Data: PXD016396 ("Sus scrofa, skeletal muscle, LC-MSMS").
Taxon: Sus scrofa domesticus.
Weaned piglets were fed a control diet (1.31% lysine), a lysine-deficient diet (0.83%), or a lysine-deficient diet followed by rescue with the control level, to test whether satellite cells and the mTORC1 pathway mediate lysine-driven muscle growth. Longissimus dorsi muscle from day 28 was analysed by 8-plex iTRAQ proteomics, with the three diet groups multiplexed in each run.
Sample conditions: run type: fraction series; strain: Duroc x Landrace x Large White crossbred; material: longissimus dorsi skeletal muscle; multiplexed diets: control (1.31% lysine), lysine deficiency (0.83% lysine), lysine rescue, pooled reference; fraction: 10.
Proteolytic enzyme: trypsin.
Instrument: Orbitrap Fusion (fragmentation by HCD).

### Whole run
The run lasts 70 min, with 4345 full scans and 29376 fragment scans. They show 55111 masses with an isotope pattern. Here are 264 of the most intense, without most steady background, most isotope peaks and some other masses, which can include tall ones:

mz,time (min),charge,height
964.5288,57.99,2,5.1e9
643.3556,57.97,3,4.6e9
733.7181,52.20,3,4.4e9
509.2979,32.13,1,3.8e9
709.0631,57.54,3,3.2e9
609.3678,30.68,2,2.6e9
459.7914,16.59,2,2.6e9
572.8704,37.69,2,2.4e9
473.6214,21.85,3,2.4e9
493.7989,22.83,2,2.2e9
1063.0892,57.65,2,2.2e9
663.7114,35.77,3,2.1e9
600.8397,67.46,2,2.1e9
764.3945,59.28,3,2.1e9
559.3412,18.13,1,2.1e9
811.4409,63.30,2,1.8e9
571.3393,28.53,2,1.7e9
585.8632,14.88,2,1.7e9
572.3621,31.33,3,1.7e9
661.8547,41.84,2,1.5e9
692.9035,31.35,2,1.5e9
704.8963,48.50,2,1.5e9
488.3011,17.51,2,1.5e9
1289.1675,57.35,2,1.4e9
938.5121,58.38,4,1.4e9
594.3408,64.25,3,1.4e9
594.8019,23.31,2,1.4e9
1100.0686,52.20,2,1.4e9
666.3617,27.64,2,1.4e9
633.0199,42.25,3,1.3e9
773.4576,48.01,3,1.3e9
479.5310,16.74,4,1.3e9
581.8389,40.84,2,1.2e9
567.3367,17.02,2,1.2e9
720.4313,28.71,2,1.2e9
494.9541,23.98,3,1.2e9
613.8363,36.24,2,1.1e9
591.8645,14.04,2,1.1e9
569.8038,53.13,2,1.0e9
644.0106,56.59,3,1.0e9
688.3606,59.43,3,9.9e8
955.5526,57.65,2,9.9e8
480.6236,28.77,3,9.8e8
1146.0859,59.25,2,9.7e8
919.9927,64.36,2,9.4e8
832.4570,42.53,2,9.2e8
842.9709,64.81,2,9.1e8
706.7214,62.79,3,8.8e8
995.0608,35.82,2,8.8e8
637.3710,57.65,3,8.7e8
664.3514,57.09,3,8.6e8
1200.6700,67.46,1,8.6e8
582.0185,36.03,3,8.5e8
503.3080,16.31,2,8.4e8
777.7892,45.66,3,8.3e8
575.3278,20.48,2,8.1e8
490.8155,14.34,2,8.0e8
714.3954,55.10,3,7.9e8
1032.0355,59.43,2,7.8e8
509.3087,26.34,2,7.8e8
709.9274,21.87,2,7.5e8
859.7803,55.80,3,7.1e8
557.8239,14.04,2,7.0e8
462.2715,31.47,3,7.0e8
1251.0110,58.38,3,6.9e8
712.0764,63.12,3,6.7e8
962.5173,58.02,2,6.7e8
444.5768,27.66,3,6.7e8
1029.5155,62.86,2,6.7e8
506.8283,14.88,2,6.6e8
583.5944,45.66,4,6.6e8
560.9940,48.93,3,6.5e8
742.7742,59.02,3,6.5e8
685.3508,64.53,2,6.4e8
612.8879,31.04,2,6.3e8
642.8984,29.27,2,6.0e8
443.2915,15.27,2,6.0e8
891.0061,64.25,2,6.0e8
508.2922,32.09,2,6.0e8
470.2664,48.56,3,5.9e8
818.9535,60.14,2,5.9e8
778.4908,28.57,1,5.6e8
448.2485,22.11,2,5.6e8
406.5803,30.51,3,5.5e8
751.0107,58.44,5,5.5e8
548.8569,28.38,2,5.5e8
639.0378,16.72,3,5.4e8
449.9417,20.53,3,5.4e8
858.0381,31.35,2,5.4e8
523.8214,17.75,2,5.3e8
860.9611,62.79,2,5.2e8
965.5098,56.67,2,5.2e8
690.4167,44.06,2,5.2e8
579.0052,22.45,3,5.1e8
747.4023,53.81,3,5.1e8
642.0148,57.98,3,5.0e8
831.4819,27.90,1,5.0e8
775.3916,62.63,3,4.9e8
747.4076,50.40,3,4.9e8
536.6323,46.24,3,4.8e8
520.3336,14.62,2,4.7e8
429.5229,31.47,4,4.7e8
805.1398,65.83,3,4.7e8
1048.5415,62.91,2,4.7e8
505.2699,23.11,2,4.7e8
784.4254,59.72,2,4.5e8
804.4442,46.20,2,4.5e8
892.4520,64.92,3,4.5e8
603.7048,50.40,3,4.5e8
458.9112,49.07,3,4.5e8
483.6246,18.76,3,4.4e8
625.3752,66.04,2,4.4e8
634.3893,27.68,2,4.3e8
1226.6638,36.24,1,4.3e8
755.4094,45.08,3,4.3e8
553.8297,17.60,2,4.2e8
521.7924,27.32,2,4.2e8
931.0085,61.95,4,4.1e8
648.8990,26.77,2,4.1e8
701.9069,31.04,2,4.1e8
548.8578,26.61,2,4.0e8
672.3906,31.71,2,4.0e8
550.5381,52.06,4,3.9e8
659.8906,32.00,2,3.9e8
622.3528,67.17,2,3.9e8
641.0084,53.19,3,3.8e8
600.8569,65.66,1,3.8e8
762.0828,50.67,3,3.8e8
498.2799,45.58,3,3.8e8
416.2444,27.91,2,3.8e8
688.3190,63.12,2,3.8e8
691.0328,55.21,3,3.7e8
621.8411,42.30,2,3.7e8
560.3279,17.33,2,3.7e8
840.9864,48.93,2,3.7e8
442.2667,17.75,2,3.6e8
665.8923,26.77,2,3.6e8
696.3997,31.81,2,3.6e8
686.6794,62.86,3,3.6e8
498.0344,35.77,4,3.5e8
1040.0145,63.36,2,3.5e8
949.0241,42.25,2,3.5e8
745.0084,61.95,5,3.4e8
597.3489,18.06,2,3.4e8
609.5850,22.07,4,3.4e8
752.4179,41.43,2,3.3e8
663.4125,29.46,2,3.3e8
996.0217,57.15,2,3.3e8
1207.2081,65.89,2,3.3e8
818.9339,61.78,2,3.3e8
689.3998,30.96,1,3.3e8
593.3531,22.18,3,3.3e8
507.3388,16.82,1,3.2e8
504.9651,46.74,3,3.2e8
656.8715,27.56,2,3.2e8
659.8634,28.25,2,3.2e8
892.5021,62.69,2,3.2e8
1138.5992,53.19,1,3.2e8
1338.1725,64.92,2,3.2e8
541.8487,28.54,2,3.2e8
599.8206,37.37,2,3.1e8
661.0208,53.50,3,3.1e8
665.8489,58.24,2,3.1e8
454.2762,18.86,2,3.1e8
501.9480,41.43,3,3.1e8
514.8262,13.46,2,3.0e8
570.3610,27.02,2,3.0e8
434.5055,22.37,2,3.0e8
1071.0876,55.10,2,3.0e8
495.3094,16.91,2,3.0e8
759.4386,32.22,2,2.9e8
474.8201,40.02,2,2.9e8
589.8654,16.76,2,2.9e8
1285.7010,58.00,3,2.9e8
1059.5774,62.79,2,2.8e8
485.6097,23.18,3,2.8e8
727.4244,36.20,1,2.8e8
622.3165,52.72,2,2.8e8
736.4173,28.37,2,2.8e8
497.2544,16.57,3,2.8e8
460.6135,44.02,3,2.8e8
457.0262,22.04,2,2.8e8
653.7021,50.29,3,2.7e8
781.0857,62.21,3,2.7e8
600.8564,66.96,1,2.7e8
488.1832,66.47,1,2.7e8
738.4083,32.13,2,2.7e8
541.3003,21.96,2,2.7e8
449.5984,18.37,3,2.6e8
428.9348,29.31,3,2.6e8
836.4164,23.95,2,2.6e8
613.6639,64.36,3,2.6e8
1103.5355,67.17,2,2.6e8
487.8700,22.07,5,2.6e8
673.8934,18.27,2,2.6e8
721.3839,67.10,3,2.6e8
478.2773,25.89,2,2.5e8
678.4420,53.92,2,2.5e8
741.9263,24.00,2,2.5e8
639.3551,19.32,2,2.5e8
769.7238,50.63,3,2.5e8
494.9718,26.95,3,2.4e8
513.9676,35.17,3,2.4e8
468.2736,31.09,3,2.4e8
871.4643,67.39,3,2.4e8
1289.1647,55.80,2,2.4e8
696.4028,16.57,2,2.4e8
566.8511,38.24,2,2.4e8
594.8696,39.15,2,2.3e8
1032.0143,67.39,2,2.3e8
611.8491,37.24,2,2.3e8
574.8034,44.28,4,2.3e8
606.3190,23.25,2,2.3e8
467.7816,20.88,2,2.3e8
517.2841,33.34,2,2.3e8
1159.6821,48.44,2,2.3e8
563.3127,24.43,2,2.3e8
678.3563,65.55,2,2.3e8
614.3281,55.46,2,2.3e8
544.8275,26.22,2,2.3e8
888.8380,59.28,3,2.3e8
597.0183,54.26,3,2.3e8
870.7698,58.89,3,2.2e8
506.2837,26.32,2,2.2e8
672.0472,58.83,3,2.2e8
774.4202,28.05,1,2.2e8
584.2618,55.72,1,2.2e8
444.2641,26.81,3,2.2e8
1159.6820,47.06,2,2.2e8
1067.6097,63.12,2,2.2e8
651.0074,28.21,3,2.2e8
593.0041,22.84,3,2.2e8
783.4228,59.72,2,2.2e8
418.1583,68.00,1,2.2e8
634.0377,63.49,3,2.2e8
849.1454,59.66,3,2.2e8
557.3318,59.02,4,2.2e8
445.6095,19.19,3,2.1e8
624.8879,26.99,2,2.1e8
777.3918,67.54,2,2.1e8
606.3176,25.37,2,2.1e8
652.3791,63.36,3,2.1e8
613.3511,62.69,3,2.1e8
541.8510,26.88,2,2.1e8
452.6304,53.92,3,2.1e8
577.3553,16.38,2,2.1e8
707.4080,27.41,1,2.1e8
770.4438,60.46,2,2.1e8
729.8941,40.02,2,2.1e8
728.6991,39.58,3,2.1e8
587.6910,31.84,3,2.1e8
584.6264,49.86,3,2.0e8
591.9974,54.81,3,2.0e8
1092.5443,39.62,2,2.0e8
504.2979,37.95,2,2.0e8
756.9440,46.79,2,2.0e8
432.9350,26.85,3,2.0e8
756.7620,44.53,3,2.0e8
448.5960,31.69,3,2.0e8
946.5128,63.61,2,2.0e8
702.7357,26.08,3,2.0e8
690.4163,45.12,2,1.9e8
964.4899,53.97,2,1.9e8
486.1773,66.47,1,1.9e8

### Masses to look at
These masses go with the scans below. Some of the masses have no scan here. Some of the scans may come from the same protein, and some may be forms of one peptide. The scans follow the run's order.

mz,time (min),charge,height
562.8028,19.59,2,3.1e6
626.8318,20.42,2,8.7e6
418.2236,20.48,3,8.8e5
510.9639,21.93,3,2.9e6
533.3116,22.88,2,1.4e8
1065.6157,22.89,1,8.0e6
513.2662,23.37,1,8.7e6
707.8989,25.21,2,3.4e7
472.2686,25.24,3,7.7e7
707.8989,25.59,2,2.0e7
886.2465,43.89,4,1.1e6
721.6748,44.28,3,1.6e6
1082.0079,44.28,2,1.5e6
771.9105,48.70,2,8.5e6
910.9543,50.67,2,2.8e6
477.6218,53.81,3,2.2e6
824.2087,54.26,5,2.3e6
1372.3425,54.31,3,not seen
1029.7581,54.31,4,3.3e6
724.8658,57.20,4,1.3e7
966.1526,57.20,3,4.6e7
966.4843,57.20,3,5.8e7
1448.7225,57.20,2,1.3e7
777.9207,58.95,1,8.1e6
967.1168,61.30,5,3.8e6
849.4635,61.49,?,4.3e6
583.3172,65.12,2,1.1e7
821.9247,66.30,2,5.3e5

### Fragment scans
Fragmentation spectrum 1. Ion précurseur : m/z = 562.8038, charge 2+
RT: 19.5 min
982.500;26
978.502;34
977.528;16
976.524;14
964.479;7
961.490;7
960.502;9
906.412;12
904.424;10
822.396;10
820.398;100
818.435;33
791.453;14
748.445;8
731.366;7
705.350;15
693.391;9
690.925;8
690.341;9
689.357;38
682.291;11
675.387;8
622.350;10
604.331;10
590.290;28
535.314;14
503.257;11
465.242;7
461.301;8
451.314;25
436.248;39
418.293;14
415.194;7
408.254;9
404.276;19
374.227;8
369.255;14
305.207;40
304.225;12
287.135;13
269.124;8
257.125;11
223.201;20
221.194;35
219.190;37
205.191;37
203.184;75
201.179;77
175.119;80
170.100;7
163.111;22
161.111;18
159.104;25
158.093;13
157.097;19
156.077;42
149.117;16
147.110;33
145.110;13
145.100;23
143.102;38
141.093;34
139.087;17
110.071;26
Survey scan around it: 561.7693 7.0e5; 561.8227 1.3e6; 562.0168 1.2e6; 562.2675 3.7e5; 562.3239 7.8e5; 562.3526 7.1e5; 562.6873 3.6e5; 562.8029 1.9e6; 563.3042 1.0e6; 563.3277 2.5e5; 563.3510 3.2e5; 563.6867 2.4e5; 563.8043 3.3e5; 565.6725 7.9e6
Assigned peaks: 175.119 -> y1, 503.257 -> y4, 590.290 -> y5, 689.357 -> y6, 436.248 -> b1, 622.350 -> b3, 693.391 -> b4, 158.093 -> y1-NH3, 287.135 -> y2-NH3, 415.194 -> y3-NH3, 675.387 -> b4-H2O, 408.254 -> a1
What it could be:
1. (+304.21)-MVSAQER, probability 0.98
Protein: Filamin C (FLNC, A0A8D0QL10)

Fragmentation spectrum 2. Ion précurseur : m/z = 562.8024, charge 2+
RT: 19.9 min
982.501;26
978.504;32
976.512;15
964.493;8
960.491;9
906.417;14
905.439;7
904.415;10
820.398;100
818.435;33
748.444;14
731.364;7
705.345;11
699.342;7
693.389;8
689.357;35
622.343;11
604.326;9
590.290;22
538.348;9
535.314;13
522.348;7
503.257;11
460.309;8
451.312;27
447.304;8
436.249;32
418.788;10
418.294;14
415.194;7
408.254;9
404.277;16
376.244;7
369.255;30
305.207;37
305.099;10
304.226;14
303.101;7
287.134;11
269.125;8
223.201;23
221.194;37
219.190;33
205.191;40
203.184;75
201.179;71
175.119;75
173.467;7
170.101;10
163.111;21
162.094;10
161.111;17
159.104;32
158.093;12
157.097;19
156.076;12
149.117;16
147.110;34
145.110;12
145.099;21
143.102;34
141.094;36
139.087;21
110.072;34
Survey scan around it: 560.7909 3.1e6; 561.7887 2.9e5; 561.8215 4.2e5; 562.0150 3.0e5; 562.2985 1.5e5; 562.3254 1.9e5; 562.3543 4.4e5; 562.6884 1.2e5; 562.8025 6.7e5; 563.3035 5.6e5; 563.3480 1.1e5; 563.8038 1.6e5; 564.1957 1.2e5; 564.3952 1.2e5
The same precursor as scan 1 and at about the same time. Shared peaks include scan 1's b1, b3, b4, y1, y4, y5 and y6.
Assigned peaks: 175.119 -> y1, 503.257 -> y4, 590.290 -> y5, 689.357 -> y6, 436.249 -> b1, 535.314 -> b2, 622.343 -> b3, 693.389 -> b4, 158.093 -> y1-NH3, 287.134 -> y2-NH3, 415.194 -> y3-NH3, 408.254 -> a1
What it could be:
1. (+304.21)-MVSAQER, probability 0.98
Protein: Filamin C (FLNC, A0A8D0QL10)

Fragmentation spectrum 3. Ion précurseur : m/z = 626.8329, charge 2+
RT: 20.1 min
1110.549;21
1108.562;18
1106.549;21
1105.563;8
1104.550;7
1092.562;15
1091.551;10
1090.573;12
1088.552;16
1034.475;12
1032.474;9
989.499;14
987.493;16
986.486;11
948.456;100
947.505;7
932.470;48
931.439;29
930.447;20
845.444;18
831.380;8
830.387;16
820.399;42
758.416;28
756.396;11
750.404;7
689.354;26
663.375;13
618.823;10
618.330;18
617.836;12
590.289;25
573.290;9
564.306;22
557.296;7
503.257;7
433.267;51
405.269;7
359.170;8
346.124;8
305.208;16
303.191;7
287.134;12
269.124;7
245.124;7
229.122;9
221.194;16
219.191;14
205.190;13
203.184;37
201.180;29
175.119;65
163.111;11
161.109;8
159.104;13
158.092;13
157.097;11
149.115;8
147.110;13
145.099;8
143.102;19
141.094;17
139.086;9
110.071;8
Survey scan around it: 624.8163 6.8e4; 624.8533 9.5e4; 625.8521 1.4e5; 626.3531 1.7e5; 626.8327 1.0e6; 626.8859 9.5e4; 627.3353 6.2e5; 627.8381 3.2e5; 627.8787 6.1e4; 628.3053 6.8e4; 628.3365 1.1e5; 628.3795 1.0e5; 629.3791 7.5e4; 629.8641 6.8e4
Against scan 1, the neutral mass is about 128.06 Da heavier. The peaks in common include scan 1's y1, y4, y5 and y6. Shifted by that mass: scan 1's b1 to 564.306 (b2 here), b3 to 750.404 (b4 here).
Assigned peaks: 175.119 -> y1, 503.257 -> y4, 590.289 -> y5, 689.354 -> y6, 820.399 -> y7, 433.267 -> b1, 564.306 -> b2, 663.375 -> b3, 750.404 -> b4, 158.092 -> y1-NH3, 287.134 -> y2-NH3, 932.470 -> b6-NH3, 405.269 -> a1, 617.836 -> prec-H2O^2+, 618.330 -> prec-NH3^2+
What it could be:
1. (+304.21)-QMVSAQER, probability 0.98
Protein: Filamin C (FLNC, A0A8D0QL10)

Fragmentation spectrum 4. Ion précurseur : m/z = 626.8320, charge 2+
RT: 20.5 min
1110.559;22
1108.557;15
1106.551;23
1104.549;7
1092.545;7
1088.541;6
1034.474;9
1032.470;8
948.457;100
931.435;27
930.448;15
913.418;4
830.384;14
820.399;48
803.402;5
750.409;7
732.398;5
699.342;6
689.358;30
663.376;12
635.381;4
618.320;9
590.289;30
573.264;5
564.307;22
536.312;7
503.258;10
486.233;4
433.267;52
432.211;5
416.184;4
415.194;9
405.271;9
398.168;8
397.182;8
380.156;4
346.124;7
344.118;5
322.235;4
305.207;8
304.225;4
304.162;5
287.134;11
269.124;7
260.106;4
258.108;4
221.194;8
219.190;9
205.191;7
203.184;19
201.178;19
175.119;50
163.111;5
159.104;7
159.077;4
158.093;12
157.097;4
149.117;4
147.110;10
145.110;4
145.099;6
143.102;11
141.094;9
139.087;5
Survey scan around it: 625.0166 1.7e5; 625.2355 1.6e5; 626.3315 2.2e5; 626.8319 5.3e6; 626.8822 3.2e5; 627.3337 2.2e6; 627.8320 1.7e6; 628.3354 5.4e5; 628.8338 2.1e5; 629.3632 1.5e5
Same precursor as scan 3 and at about the same time. Shared peaks include scan 3's b2, b3, b4, y1, y4, y5, y6 and y7.
Assigned peaks: 175.119 -> y1, 304.162 -> y2, 503.258 -> y4, 590.289 -> y5, 689.358 -> y6, 820.399 -> y7, 433.267 -> b1, 564.307 -> b2, 663.376 -> b3, 750.409 -> b4, 158.093 -> y1-NH3, 287.134 -> y2-NH3, 415.194 -> y3-NH3, 486.233 -> y4-NH3, 573.264 -> y5-NH3, 732.398 -> b4-H2O, 536.312 -> a2, 635.381 -> a3, 618.320 -> prec-NH3^2+, 159.077 -> int(SA), 258.108 -> int(QE)
What it could be:
1. (+304.21)-QMVSAQER, probability 0.99
Protein: Filamin C (FLNC, A0A8D0QL10)

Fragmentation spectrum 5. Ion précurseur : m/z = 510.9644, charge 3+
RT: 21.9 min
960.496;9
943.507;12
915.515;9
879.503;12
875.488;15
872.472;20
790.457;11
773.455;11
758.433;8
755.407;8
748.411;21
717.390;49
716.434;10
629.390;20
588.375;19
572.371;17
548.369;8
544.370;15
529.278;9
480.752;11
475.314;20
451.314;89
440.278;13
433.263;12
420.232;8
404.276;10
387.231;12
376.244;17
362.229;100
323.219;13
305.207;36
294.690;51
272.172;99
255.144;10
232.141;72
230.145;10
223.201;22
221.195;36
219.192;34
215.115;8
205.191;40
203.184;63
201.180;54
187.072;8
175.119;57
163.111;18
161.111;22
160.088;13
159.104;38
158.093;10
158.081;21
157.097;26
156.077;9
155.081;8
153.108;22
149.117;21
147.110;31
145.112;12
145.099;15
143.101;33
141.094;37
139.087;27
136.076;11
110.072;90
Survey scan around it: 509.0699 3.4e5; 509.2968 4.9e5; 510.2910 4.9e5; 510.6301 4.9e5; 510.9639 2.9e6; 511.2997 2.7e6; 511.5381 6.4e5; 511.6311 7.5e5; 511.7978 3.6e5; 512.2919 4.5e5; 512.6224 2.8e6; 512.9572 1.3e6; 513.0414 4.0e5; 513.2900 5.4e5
Assigned peaks: 451.314 -> y1, 588.375 -> y2, 294.690 -> y2^2+, 716.434 -> y4, 773.455 -> y5, 387.231 -> y5^2+, 362.229 -> b1, 572.371 -> b3, 629.390 -> b4, 758.433 -> b5, 872.472 -> b7, 943.507 -> b8, 544.370 -> a3, 915.515 -> a8, 110.072 -> H immonium
What it could be:
1. (+304.21)-GPLGEGGAHK(+304.21), probability 0.99
Protein: Filamin C (FLNC, A0A8D0QL10)

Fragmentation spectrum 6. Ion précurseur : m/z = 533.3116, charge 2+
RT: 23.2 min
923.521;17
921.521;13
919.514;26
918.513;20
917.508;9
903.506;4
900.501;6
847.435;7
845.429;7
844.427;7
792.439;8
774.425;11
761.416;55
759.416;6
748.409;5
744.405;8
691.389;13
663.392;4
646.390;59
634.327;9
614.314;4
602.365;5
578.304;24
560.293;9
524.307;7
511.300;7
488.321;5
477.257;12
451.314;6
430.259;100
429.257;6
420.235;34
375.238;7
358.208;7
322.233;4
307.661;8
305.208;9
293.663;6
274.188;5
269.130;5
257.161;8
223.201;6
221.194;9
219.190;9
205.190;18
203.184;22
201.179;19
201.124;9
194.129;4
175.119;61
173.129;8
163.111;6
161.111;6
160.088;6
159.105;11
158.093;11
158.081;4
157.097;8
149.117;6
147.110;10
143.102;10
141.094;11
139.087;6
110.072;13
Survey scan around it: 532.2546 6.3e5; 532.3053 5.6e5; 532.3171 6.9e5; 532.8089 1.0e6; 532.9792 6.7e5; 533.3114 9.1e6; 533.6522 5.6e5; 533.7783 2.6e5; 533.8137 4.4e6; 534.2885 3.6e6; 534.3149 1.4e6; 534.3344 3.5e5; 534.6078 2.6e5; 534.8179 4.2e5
Assigned peaks: 175.119 -> y1, 274.188 -> y2, 375.238 -> y3, 488.321 -> y4, 646.390 -> y6, 420.235 -> b1, 477.257 -> b2, 578.304 -> b3, 691.389 -> b4, 792.439 -> b5, 158.093 -> y1-NH3, 257.161 -> y2-NH3, 358.208 -> y3-NH3, 560.293 -> b3-H2O, 774.425 -> b5-H2O, 524.307 -> prec-H2O^2+
What it could be:
1. (+304.21)-DGTITVR, probability 0.98
Protein: Filamin C (FLNC, A0A8D0QL10)

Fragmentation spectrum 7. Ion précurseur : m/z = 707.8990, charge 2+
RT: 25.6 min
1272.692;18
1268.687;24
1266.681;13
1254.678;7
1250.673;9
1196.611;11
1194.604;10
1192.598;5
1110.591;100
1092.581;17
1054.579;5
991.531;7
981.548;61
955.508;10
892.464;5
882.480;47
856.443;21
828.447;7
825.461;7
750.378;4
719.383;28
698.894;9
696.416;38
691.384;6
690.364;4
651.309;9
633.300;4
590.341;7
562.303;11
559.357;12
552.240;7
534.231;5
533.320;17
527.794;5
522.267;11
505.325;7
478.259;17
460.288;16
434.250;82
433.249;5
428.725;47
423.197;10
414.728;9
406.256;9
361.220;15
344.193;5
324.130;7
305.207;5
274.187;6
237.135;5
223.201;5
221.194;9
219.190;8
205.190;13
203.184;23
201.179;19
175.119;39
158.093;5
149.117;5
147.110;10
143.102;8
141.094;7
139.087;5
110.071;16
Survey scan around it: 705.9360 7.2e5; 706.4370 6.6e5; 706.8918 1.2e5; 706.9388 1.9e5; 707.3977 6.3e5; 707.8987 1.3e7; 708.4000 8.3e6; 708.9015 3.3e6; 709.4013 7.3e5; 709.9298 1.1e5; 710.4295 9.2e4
Assigned peaks: 175.119 -> y1, 274.187 -> y2, 361.220 -> y3, 460.288 -> y4, 559.357 -> y5, 696.416 -> y6, 825.461 -> y7, 882.480 -> y8, 981.548 -> y9, 434.250 -> b1, 533.320 -> b2, 590.341 -> b3, 719.383 -> b4, 856.443 -> b5, 428.725 -> b5^2+, 955.508 -> b6, 478.259 -> b6^2+, 1054.579 -> b7, 527.794 -> b7^2+, 158.093 -> y1-NH3, 344.193 -> y3-NH3, 562.303 -> b8-H2O^2+, 406.256 -> a1, 505.325 -> a2, 828.447 -> a5, 698.894 -> prec-H2O^2+, 237.135 -> int(HV), 324.130 -> int(GEH), 423.197 -> int(VGEH), 110.071 -> H immonium
What it could be:
1. (+304.21)-EVGEHVVSVR, probability 0.99
Protein: Filamin C (FLNC, A0A8D0QL10)

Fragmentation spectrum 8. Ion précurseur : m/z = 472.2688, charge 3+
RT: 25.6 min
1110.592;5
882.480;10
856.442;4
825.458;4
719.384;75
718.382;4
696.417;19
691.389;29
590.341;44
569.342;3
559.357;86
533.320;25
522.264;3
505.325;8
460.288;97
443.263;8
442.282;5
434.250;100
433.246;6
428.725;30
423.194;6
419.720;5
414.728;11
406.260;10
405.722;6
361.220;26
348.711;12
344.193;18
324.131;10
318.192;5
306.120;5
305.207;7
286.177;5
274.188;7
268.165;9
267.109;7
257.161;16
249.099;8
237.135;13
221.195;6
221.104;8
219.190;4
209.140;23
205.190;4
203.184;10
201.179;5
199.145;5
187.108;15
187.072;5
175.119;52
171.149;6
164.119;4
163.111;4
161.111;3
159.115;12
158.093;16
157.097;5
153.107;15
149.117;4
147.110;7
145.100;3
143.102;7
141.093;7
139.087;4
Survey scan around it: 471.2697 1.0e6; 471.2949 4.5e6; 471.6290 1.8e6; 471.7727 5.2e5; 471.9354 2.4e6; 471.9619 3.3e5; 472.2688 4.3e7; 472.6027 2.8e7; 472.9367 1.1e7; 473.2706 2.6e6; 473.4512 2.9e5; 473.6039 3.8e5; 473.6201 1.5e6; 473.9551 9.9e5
Same neutral mass as scan 7, at another charge and at about the same time. Recurring here: scan 7's y1, y2, y3, y4, y5, y6, y7 and y8.
Assigned peaks: 175.119 -> y1, 274.188 -> y2, 361.220 -> y3, 460.288 -> y4, 559.357 -> y5, 696.417 -> y6, 348.711 -> y6^2+, 825.458 -> y7, 882.480 -> y8, 533.320 -> b2, 590.341 -> b3, 719.384 -> b4, 856.442 -> b5, 428.725 -> b5^2+, 158.093 -> y1-NH3, 257.161 -> y2-NH3, 344.193 -> y3-NH3, 442.282 -> y4-H2O, 443.263 -> y4-NH3, 419.720 -> b5-H2O^2+, 406.260 -> a1, 505.325 -> a2, 691.389 -> a4, 157.097 -> int(VG), 171.149 -> int(VV-CO), 187.072 -> int(GE), 187.108 -> int(VS), 199.145 -> int(VV), 209.140 -> int(HV-CO), 237.135 -> int(HV), 249.099 -> int(EH-H2O), 267.109 -> int(EH), 268.165 -> int(VVS-H2O), 286.177 -> int(VVS), 306.120 -> int(GEH-H2O), 324.131 -> int(GEH)
What it could be:
1. (+304.21)-EVGEHVVSVR, probability 0.99
Protein: Filamin C (FLNC, A0A8D0QL10)

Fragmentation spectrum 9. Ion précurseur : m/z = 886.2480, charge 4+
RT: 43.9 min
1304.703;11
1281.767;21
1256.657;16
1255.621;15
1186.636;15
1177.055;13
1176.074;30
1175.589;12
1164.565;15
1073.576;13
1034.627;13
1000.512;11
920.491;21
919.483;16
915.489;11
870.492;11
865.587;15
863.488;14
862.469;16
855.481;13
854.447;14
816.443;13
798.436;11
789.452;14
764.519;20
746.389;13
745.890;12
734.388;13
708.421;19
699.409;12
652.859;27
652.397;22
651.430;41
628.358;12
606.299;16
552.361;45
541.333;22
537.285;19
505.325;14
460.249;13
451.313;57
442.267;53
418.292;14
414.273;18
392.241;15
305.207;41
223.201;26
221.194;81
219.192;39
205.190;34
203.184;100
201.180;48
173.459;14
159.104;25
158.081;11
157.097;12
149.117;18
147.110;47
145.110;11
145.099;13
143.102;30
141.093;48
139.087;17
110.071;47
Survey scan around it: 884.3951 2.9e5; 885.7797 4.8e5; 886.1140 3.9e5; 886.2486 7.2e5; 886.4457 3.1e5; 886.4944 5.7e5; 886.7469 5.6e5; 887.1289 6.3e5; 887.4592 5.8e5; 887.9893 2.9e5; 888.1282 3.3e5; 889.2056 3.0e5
Assigned peaks: 451.313 -> y1, 552.361 -> y2, 651.430 -> y3, 764.519 -> y4, 1281.767 -> y9, 442.267 -> b1, 541.333 -> b2, 628.358 -> b3, 699.409 -> b4, 862.469 -> b5, 919.483 -> b6, 460.249 -> b6^2+, 1073.576 -> b8, 537.285 -> b8^2+, 1186.636 -> b9, 734.388 -> b12^2+, 1256.657 -> b19-NH3^2+, 414.273 -> a1, 110.071 -> H immonium, 920.491 -> b6 M+1
What it could be:
1. (+304.21)-HVSAYGPGLSHGM(+15.99)VNK(+304.21)PATFTIVTK(+304.21) as its M+1 isotope, probability 0.95
Protein: Filamin C (FLNC, A0A8D0QL10)

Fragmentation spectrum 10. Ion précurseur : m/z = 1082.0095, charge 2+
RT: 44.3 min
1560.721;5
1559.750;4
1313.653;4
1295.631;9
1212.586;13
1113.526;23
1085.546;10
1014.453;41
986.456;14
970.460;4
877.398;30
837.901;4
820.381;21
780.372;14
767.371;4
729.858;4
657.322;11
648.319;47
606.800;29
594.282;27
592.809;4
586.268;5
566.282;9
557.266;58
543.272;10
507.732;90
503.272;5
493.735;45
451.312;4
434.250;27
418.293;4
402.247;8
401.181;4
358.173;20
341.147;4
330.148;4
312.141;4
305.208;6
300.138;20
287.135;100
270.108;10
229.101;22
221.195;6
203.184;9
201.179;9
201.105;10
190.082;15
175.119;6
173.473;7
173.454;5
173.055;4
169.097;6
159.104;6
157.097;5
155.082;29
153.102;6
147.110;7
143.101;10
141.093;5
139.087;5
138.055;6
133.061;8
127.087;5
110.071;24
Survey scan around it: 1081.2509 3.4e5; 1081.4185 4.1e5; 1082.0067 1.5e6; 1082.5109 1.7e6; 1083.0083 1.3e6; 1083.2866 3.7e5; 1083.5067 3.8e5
Assigned peaks: 133.061 -> y1, 190.082 -> y2, 287.135 -> y3, 358.173 -> y4, 586.268 -> y6, 434.250 -> b1, 594.282 -> b2, 820.381 -> b4, 877.398 -> b5, 1014.453 -> b6, 1113.526 -> b7, 1212.586 -> b8, 606.800 -> b8^2+, 1313.653 -> b9, 657.322 -> b9^2+, 837.901 -> b12^2+, 173.055 -> y2-NH3, 270.108 -> y3-NH3, 341.147 -> y4-NH3, 1295.631 -> b9-H2O, 648.319 -> b9-H2O^2+, 729.858 -> b10-H2O^2+, 1559.750 -> b11-H2O, 780.372 -> b11-H2O^2+, 566.282 -> a2, 986.456 -> a6, 127.087 -> int(PG-CO), 155.082 -> int(PG), 169.097 -> int(AP), 201.105 -> int(PM-CO), 229.101 -> int(PM), 300.138 -> int(PMA), 330.148 -> int(TPM), 401.181 -> int(TPMA), 110.071 -> H immonium
What it could be:
1. (+304.21)-EC(+57.02)PEGHVVTYTPMAPGN, probability 0.99
Protein: Filamin C (FLNC, A0A8D0QL10)

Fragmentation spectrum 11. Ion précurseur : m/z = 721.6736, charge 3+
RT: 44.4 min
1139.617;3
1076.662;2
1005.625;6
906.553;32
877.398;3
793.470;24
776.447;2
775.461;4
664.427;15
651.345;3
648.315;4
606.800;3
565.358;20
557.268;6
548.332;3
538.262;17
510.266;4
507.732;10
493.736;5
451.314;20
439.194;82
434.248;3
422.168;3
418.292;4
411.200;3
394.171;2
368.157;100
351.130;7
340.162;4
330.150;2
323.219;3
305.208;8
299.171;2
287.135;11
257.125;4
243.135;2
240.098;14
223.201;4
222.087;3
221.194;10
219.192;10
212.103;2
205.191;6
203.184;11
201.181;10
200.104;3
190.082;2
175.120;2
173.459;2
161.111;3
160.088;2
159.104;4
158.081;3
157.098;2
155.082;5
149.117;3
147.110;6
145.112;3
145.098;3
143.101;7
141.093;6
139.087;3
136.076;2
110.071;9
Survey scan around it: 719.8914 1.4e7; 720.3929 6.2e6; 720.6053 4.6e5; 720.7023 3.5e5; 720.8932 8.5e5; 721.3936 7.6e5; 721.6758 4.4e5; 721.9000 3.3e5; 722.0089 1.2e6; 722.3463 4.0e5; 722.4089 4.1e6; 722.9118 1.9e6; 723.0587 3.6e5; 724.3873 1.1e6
Same neutral mass as scan 10, at another charge and at about the same time. Shared peaks include that scan's b1, b5, b8^2+, y2 and y3.
Assigned peaks: 190.082 -> y2, 287.135 -> y3, 434.248 -> b1, 877.398 -> b5, 507.732 -> b6^2+, 557.268 -> b7^2+, 606.800 -> b8^2+, 340.162 -> y4-H2O, 648.315 -> b9-H2O^2+, 110.071 -> H immonium, 136.076 -> Y immonium
What it could be:
1. (+304.21)-EC(+57.02)PEGHVVTYTPMAPGN, probability 0.75
2. none of these, probability 0.25
Protein: Filamin C (FLNC, A0A8D0QL10), if the peptide is right

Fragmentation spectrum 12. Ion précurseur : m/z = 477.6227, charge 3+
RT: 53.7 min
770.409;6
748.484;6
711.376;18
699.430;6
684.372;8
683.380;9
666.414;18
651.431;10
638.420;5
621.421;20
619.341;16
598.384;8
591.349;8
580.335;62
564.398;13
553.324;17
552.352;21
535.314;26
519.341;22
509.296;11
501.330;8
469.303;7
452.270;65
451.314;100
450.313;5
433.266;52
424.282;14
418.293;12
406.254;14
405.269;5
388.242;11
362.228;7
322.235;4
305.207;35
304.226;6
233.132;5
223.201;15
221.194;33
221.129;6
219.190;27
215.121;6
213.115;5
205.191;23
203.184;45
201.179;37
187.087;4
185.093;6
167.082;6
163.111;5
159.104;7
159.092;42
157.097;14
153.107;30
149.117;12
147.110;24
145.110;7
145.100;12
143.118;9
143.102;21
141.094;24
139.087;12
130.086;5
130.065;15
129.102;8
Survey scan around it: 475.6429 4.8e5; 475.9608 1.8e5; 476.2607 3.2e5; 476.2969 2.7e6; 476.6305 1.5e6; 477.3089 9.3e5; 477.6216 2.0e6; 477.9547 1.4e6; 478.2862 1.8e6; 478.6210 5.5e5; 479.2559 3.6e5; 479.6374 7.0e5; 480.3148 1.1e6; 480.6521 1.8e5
Assigned peaks: 451.314 -> y1, 564.398 -> y2, 621.421 -> y3, 580.335 -> b2, 711.376 -> b3, 424.282 -> a1, 683.380 -> a3
What it could be:
1. (+304.21)-FQMVGLK(+304.21), probability 0.98
Protein: Parvalbumin (PVALB, A0A287ALJ2)

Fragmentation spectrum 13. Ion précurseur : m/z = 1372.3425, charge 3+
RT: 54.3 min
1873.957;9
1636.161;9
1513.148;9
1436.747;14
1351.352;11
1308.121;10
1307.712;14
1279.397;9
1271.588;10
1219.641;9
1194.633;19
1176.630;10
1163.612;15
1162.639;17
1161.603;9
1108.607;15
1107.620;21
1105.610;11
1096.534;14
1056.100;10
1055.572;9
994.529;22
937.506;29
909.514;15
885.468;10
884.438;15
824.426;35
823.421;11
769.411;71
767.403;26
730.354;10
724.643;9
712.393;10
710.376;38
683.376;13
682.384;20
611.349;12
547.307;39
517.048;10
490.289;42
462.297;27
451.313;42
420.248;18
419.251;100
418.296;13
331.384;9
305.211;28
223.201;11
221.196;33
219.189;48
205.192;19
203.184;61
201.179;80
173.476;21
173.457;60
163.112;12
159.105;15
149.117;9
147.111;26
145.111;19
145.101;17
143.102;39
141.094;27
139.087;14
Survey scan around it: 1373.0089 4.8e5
Assigned peaks: 451.313 -> y1, 611.349 -> y2, 712.393 -> y3, 769.411 -> y4, 884.438 -> y5, 419.251 -> b1, 490.289 -> b2, 547.307 -> b3, 710.376 -> b4, 767.403 -> b5, 824.426 -> b6, 937.506 -> b7, 994.529 -> b8, 1107.620 -> b9, 1194.633 -> b10, 1307.712 -> b11, 1436.747 -> b12, 1055.572 -> b16^2+, 1162.639 -> b18^2+, 1176.630 -> b10-H2O, 462.297 -> a2, 305.211 -> cleaved tag
What it could be:
1. (+304.21)-NAGYGGLGLSIEGPSK(+304.21)VDINC(+57.02)EDM(+15.99)EDGTC(+57.02)K(+304.21), probability 0.99
Protein: Filamin C (FLNC, A0A8D0QL10)

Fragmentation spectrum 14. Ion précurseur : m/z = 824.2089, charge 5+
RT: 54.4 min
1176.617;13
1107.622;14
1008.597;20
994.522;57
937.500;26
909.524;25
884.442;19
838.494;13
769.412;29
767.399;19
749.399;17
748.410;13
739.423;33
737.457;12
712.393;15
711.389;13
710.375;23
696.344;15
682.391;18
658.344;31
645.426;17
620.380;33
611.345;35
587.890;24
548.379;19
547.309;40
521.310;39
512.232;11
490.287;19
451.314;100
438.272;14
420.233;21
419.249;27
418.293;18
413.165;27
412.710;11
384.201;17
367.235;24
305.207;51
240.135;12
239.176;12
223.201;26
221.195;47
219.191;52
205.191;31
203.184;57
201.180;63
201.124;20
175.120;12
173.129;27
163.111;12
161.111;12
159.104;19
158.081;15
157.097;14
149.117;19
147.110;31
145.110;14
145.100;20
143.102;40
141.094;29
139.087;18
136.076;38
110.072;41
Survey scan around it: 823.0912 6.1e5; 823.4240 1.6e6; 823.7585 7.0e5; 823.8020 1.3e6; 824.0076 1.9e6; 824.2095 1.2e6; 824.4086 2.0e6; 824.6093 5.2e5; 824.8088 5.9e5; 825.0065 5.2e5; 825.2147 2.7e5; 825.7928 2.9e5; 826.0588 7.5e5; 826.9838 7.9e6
Assigned peaks: 451.314 -> y1, 611.345 -> y2, 712.393 -> y3, 769.412 -> y4, 884.442 -> y5, 419.249 -> b1, 490.287 -> b2, 547.309 -> b3, 710.375 -> b4, 767.399 -> b5, 937.500 -> b7, 994.522 -> b8, 1107.622 -> b9, 1176.617 -> b10-H2O, 136.076 -> Y immonium
What it could be:
1. (+304.21)-NAGYGGLGLSIEGPSK(+304.21)VDINC(+57.02)EDM(+15.99)EDGTC(+57.02)K(+304.21) as its M+2 isotope, probability 0.65
2. (+304.21)-NAGYGGLGLSIEGP(+15.99)SK(+304.21)VDINC(+57.02)EDMEDGTC(+57.02)K(+304.21) as its M+2 isotope, probability 0.20
3. none of these, probability 0.15
Protein: Filamin C (FLNC, A0A8D0QL10)

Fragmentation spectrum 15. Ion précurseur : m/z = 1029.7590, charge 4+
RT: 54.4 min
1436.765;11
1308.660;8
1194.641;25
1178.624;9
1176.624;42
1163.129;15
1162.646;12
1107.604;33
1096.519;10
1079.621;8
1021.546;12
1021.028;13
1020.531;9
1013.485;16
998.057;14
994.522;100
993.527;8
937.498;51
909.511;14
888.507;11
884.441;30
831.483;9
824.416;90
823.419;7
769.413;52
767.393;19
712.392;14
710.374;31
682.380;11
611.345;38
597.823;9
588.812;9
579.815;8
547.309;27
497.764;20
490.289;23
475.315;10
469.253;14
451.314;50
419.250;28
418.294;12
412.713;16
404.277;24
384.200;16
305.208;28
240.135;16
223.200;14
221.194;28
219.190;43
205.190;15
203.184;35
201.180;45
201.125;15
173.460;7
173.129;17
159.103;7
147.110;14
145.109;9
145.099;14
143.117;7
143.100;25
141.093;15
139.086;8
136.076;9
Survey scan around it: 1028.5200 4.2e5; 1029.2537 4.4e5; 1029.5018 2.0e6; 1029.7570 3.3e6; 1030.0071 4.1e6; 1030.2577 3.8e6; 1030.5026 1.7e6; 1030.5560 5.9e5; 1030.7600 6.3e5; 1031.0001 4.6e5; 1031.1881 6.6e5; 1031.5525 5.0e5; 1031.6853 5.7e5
Assigned peaks: 451.314 -> y1, 611.345 -> y2, 712.392 -> y3, 769.413 -> y4, 884.441 -> y5, 1013.485 -> y6, 419.250 -> b1, 490.289 -> b2, 547.309 -> b3, 710.374 -> b4, 767.393 -> b5, 824.416 -> b6, 937.498 -> b7, 994.522 -> b8, 1107.604 -> b9, 1194.641 -> b10, 1436.765 -> b12, 1096.519 -> y7-CH4SO, 1176.624 -> b10-H2O, 682.380 -> a4, 909.511 -> a7, 831.483 -> int(PSK(+304.21)VD), 136.076 -> Y immonium, 305.208 -> cleaved tag
What it could be:
1. (+304.21)-NAGYGGLGLSIEGPSK(+304.21)VDINC(+57.02)EDM(+15.99)EDGTC(+57.02)K(+304.21) as its M+1 isotope, probability 0.80
2. (+304.21)-NAGYGGLGLSIEGP(+15.99)SK(+304.21)VDINC(+57.02)EDMEDGTC(+57.02)K(+304.21) as its M+1 isotope, probability 0.15
3. (+304.21)-NAGYGGLGLSIEGPSK(+304.21)VDIN(+0.98)C(+57.02)EDM(+15.99)EDGTC(+57.02)K(+304.21), probability 0.05
Protein: Filamin C (FLNC, A0A8D0QL10)

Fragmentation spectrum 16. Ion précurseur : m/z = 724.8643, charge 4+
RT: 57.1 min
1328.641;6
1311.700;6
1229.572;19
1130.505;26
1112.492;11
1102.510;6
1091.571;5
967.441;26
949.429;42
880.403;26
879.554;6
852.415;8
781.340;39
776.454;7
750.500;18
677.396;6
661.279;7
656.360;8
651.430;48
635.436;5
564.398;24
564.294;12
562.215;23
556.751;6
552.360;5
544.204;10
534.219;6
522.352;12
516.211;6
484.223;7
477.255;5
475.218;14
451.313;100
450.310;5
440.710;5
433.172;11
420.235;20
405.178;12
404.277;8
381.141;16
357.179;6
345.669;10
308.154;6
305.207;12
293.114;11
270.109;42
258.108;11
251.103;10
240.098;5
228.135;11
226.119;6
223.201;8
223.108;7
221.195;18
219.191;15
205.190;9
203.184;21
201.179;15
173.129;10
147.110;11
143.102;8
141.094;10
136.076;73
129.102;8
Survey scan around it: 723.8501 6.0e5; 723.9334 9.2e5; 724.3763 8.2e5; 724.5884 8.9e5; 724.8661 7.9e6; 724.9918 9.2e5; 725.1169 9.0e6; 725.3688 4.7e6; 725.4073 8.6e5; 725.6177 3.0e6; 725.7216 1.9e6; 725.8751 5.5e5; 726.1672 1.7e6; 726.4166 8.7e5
Assigned peaks: 451.313 -> y1, 564.398 -> y2, 651.430 -> y3, 750.500 -> y4, 1311.700 -> y9, 656.360 -> y9^2+, 420.235 -> b1, 477.255 -> b2, 564.294 -> b3, 781.340 -> b5, 880.403 -> b6, 967.441 -> b7, 1130.505 -> b8, 1229.572 -> b9, 1328.641 -> b10, 949.429 -> b7-H2O, 1112.492 -> b8-H2O, 852.415 -> a6, 1102.510 -> a8, 223.108 -> int(SY-CO), 228.135 -> int(VQ), 240.098 -> int(QE-H2O), 251.103 -> int(SY), 258.108 -> int(QE), 270.109 -> int(PGD), 293.114 -> int(YE), 433.172 -> int(PGDY), 562.215 -> int(PGDYE), 661.279 -> int(PGDYEV), 136.076 -> Y immonium
What it could be:
1. (+304.21)-DGSC(+57.02)GVSYVVQEPGDYEVSIK(+304.21), probability 0.99
Protein: Filamin C (FLNC, A0A8D0QL10)

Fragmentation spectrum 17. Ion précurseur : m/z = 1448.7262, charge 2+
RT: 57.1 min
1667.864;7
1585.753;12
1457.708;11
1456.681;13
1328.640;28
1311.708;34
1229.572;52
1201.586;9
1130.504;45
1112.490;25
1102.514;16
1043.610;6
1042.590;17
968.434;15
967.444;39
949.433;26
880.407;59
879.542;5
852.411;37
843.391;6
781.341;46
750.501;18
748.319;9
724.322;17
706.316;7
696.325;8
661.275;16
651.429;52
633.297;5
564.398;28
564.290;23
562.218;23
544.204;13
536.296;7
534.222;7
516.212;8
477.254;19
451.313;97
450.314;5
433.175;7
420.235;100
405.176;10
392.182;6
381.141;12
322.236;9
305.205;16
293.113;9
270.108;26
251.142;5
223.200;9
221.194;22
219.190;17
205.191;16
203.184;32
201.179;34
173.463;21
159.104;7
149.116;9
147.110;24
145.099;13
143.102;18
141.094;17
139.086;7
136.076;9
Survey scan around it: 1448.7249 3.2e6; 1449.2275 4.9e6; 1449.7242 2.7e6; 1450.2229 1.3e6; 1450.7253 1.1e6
The same neutral mass as scan 16, at another charge and at about the same time. Shared peaks include scan 16's b8, b9, b10, y1, y2, y3, y4 and y9.
Assigned peaks: 451.313 -> y1, 564.398 -> y2, 651.429 -> y3, 750.501 -> y4, 879.542 -> y5, 1042.590 -> y6, 1311.708 -> y9, 1667.864 -> y12, 420.235 -> b1, 477.254 -> b2, 564.290 -> b3, 724.322 -> b4, 781.341 -> b5, 880.407 -> b6, 967.444 -> b7, 1130.504 -> b8, 1229.572 -> b9, 1328.640 -> b10, 1456.681 -> b11, 1585.753 -> b12, 1201.586 -> y19-H2O^2+, 706.316 -> b4-H2O, 949.433 -> b7-H2O, 1112.490 -> b8-H2O, 536.296 -> a3, 696.325 -> a4, 852.411 -> a6, 1102.514 -> a8, 270.108 -> int(PGD), 293.113 -> int(YE), 392.182 -> int(YEV), 661.275 -> int(PGDYEV), 136.076 -> Y immonium
What it could be:
1. (+304.21)-DGSC(+57.02)GVSYVVQEPGDYEVSIK(+304.21), probability 0.99
Protein: Filamin C (FLNC, A0A8D0QL10)

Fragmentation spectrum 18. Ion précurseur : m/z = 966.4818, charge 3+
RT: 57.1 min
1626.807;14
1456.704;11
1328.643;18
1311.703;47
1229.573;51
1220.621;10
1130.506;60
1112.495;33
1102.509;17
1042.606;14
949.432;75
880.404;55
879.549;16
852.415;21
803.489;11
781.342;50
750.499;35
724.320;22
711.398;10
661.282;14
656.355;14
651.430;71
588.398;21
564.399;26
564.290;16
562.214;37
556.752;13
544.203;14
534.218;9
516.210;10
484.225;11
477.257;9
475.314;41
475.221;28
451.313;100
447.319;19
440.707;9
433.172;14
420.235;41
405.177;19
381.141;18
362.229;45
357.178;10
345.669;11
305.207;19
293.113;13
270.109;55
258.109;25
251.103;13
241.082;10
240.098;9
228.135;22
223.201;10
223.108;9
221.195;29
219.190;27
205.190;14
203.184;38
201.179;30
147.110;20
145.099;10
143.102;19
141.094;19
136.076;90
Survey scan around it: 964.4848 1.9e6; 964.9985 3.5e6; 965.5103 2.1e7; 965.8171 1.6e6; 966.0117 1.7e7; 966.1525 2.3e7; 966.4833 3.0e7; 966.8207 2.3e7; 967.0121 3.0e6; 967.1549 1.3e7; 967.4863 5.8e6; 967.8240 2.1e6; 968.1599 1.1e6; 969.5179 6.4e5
Assigned peaks: 451.313 -> y1, 564.399 -> y2, 651.430 -> y3, 750.499 -> y4, 879.549 -> y5, 1042.606 -> y6, 1311.703 -> y9, 656.355 -> y9^2+, 420.235 -> b1, 477.257 -> b2, 564.290 -> b3, 724.320 -> b4, 781.342 -> b5, 880.404 -> b6, 1130.506 -> b8, 1229.573 -> b9, 1328.643 -> b10, 1456.704 -> b11, 949.432 -> b7-H2O, 1112.495 -> b8-H2O, 852.415 -> a6, 1102.509 -> a8, 223.108 -> int(SY-CO), 228.135 -> int(VQ), 240.098 -> int(QE-H2O), 251.103 -> int(SY), 258.109 -> int(QE), 270.109 -> int(PGD), 293.113 -> int(YE), 357.178 -> int(VQE), 433.172 -> int(PGDY), 562.214 -> int(PGDYE), 661.282 -> int(PGDYEV), 136.076 -> Y immonium
What it could be:
1. (+304.21)-DGSC(+57.02)GVSYVVQEPGDYEVSIK(+304.21) as its M+1 isotope, probability 0.95
Protein: Filamin C (FLNC, A0A8D0QL10)

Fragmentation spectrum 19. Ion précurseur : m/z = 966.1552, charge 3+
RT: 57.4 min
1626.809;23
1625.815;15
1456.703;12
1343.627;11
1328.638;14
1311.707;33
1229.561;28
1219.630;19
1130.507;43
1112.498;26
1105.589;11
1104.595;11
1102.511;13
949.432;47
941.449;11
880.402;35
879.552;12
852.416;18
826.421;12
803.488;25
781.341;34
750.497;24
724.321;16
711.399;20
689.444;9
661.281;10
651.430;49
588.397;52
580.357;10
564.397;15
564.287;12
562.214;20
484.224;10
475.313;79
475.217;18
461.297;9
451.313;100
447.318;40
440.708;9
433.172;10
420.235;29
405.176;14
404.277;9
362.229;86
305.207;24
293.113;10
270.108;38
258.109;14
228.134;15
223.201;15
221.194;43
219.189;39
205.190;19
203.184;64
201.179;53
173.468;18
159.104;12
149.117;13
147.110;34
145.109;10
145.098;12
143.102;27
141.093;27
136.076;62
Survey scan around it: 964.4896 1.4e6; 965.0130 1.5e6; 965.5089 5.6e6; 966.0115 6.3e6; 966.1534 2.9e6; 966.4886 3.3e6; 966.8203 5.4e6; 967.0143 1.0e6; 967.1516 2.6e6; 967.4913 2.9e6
The same neutral mass as scan 17, at another charge and at about the same time. The peaks in common include that scan's b10, b11, y1, y2, y3, y4, y5 and y9.
Assigned peaks: 451.313 -> y1, 564.397 -> y2, 651.430 -> y3, 750.497 -> y4, 879.552 -> y5, 1311.707 -> y9, 420.235 -> b1, 564.287 -> b3, 724.321 -> b4, 781.341 -> b5, 880.402 -> b6, 1130.507 -> b8, 1229.561 -> b9, 1328.638 -> b10, 1456.703 -> b11, 949.432 -> b7-H2O, 1112.498 -> b8-H2O, 852.416 -> a6, 1102.511 -> a8, 270.108 -> int(PGD), 433.172 -> int(PGDY), 562.214 -> int(PGDYE), 661.281 -> int(PGDYEV), 136.076 -> Y immonium
What it could be:
1. (+304.21)-DGSC(+57.02)GVSYVVQEPGDYEVSIK(+304.21), probability 0.99
Protein: Filamin C (FLNC, A0A8D0QL10)

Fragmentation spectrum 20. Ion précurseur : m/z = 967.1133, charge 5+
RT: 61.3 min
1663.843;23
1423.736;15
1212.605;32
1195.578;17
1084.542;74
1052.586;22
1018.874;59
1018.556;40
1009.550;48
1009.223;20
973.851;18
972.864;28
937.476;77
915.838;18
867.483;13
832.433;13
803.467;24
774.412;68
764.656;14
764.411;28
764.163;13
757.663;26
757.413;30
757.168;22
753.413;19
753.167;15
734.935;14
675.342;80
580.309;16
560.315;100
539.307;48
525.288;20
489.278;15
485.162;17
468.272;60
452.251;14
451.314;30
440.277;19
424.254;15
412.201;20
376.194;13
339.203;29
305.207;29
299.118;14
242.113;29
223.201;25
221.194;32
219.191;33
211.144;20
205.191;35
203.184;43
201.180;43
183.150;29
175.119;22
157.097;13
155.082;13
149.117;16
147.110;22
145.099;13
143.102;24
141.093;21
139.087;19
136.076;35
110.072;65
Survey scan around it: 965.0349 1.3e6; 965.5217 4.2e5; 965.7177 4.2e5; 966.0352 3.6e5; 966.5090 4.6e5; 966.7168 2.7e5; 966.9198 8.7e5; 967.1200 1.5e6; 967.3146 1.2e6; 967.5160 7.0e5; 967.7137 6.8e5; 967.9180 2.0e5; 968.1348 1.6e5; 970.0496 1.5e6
Assigned peaks: 175.119 -> y1, 376.194 -> y3, 489.278 -> y4, 560.315 -> y5, 675.342 -> y6, 774.412 -> y7, 937.476 -> y8, 1084.542 -> y9, 1212.605 -> y10, 1663.843 -> y15, 832.433 -> y15^2+, 468.272 -> b1, 539.307 -> b2, 734.935 -> b8^2+, 803.467 -> b9^2+, 867.483 -> b10^2+, 915.838 -> b16^3+, 972.864 -> b18^3+, 1018.556 -> b19^3+, 1195.578 -> y10-NH3, 1009.550 -> b13-NH3^2+, 440.277 -> a1, 155.082 -> int(PG), 183.150 -> int(IP-CO), 211.144 -> int(IP), 242.113 -> int(PGS), 339.203 -> int(PLQ), 452.251 -> int(PGSPL), 580.309 -> int(PGSPLQ), 110.072 -> H immonium, 136.076 -> Y immonium
What it could be:
1. (+304.21)-YAPTEK(+304.21)GLHQMGIK(+304.21)YDGNHIPGSPLQFYVDAINSR as its M+2 isotope, probability 0.70
2. (+304.21)-YAPTEK(+304.21)GLHQMGIK(+304.21)YDGN(+0.98)HIPGSPLQFYVDAINSR as its M+1 isotope, probability 0.25
Protein: Filamin C (FLNC, A0A8D0QL10)

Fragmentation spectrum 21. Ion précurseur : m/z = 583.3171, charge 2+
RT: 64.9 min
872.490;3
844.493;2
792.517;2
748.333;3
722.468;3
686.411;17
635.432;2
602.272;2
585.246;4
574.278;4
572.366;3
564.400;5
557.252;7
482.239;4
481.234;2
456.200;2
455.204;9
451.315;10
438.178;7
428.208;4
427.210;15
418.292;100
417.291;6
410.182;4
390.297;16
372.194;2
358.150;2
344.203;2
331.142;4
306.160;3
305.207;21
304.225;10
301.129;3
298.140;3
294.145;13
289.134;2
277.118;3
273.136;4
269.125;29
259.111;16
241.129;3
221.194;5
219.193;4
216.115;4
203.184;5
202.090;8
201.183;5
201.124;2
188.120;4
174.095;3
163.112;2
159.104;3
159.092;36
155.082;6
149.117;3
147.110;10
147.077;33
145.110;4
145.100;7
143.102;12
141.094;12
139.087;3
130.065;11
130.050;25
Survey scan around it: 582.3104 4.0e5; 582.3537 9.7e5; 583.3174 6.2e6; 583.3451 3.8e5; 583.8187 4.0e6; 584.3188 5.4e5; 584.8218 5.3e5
Assigned peaks: 147.077 -> y1, 294.145 -> y2, 748.333 -> y6, 418.292 -> b1, 572.366 -> b3, 686.411 -> b4, 872.490 -> b5, 130.050 -> y1-NH3, 277.118 -> y2-NH3, 390.297 -> a1, 844.493 -> a5, 155.082 -> int(PG), 269.125 -> int(PGN), 273.136 -> int(NW-CO), 301.129 -> int(NW), 358.150 -> int(GNW), 455.204 -> int(PGNW), 602.272 -> int(PGNWF), 159.092 -> W immonium
What it could be:
1. (+304.21)-IPGNWFQ, probability 0.90
Protein: Filamin C (FLNC, A0A8D0QL10)

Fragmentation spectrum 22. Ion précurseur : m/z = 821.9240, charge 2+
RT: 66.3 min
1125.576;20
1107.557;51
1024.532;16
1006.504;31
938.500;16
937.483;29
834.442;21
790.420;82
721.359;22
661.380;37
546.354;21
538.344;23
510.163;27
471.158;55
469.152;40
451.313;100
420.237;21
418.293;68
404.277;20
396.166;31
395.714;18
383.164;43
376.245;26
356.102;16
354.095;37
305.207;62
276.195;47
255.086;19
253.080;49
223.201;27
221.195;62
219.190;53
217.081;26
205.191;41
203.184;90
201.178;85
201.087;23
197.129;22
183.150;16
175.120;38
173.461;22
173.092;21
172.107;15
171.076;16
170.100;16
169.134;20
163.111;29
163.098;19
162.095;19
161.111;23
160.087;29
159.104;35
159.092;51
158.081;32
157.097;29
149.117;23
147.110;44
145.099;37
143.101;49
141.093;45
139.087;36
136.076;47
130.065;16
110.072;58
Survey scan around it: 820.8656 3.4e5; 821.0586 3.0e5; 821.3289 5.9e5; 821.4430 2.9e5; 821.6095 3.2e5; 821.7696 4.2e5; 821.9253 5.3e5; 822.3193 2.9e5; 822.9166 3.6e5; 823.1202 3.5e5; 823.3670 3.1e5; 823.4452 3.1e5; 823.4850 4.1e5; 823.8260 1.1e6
Assigned peaks: 418.293 -> b1, 546.354 -> b3, 661.380 -> b4, 790.420 -> b5, 937.483 -> b6, 1024.532 -> b7, 1125.576 -> b8, 217.081 -> y2-H2O, 1006.504 -> b7-H2O, 1107.557 -> b8-H2O
What it could be:
1. (+304.21)-IGADEFSTLVAES, probability 0.99
Protein: Parvalbumin (PVALB, A0A287ALJ2)

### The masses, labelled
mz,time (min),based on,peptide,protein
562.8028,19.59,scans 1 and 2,(+304.21)-MVSAQER,FLNC
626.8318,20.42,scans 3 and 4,(+304.21)-QMVSAQER,FLNC
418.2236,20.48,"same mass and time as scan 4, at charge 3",(+304.21)-QMVSAQER,FLNC
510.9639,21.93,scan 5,(+304.21)-GPLGEGGAHK(+304.21),FLNC
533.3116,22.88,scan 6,(+304.21)-DGTITVR,FLNC
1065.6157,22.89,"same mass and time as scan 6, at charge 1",(+304.21)-DGTITVR,FLNC
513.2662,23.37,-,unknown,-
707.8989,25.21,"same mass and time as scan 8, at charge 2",(+304.21)-EVGEHVVSVR,FLNC
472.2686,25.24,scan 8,(+304.21)-EVGEHVVSVR,FLNC
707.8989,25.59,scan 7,(+304.21)-EVGEHVVSVR,FLNC
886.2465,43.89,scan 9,(+304.21)-HVSAYGPGLSHGM(+15.99)VNK(+304.21)PATFTIVTK(+304.21) as its M+1 isotope,FLNC
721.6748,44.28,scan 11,(+304.21)-EC(+57.02)PEGHVVTYTPMAPGN (uncertain),"FLNC, if the peptide is right"
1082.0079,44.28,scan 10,(+304.21)-EC(+57.02)PEGHVVTYTPMAPGN,FLNC
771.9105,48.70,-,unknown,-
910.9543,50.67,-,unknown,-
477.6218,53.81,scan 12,(+304.21)-FQMVGLK(+304.21),PVALB
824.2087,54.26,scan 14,(+304.21)-NAGYGGLGLSIEGPSK(+304.21)VDINC(+57.02)EDM(+15.99)EDGTC(+57.02)K(+304.21) as its M+2 isotope (site uncertain),FLNC
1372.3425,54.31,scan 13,(+304.21)-NAGYGGLGLSIEGPSK(+304.21)VDINC(+57.02)EDM(+15.99)EDGTC(+57.02)K(+304.21),FLNC
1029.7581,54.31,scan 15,(+304.21)-NAGYGGLGLSIEGPSK(+304.21)VDINC(+57.02)EDM(+15.99)EDGTC(+57.02)K(+304.21) as its M+1 isotope (modification uncertain),FLNC
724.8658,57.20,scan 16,(+304.21)-DGSC(+57.02)GVSYVVQEPGDYEVSIK(+304.21),FLNC
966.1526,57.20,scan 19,(+304.21)-DGSC(+57.02)GVSYVVQEPGDYEVSIK(+304.21),FLNC
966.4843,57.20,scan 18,(+304.21)-DGSC(+57.02)GVSYVVQEPGDYEVSIK(+304.21) as its M+1 isotope,FLNC
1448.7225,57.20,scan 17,(+304.21)-DGSC(+57.02)GVSYVVQEPGDYEVSIK(+304.21),FLNC
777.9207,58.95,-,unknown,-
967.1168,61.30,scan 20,(+304.21)-YAPTEK(+304.21)GLHQMGIK(+304.21)YDGNHIPGSPLQFYVDAINSR as its M+2 isotope (uncertain),FLNC
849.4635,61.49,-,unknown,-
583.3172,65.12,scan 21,(+304.21)-IPGNWFQ,FLNC
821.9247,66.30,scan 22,(+304.21)-IGADEFSTLVAES,PVALB

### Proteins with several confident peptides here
- Scans 1, 2, 3, 4, 5, 6, 7, 8, 9, 10, 13, 14, 15, 16, 17, 18, 19, 20 and 21: 11 peptides of Filamin C (FLNC, A0A8D0QL10). These scans cover residues 1835-1901, 2025-2034, 2084-2113, 2176-2189, 2323-2332, 2382-2402 and 2570-2586 of its 2741 residues. Scan 11 may belong here too.
- Scans 12 and 22: 2 peptides of Parvalbumin (PVALB, A0A287ALJ2). These scans cover residues 62-68 and 129-141 of its 141 residues.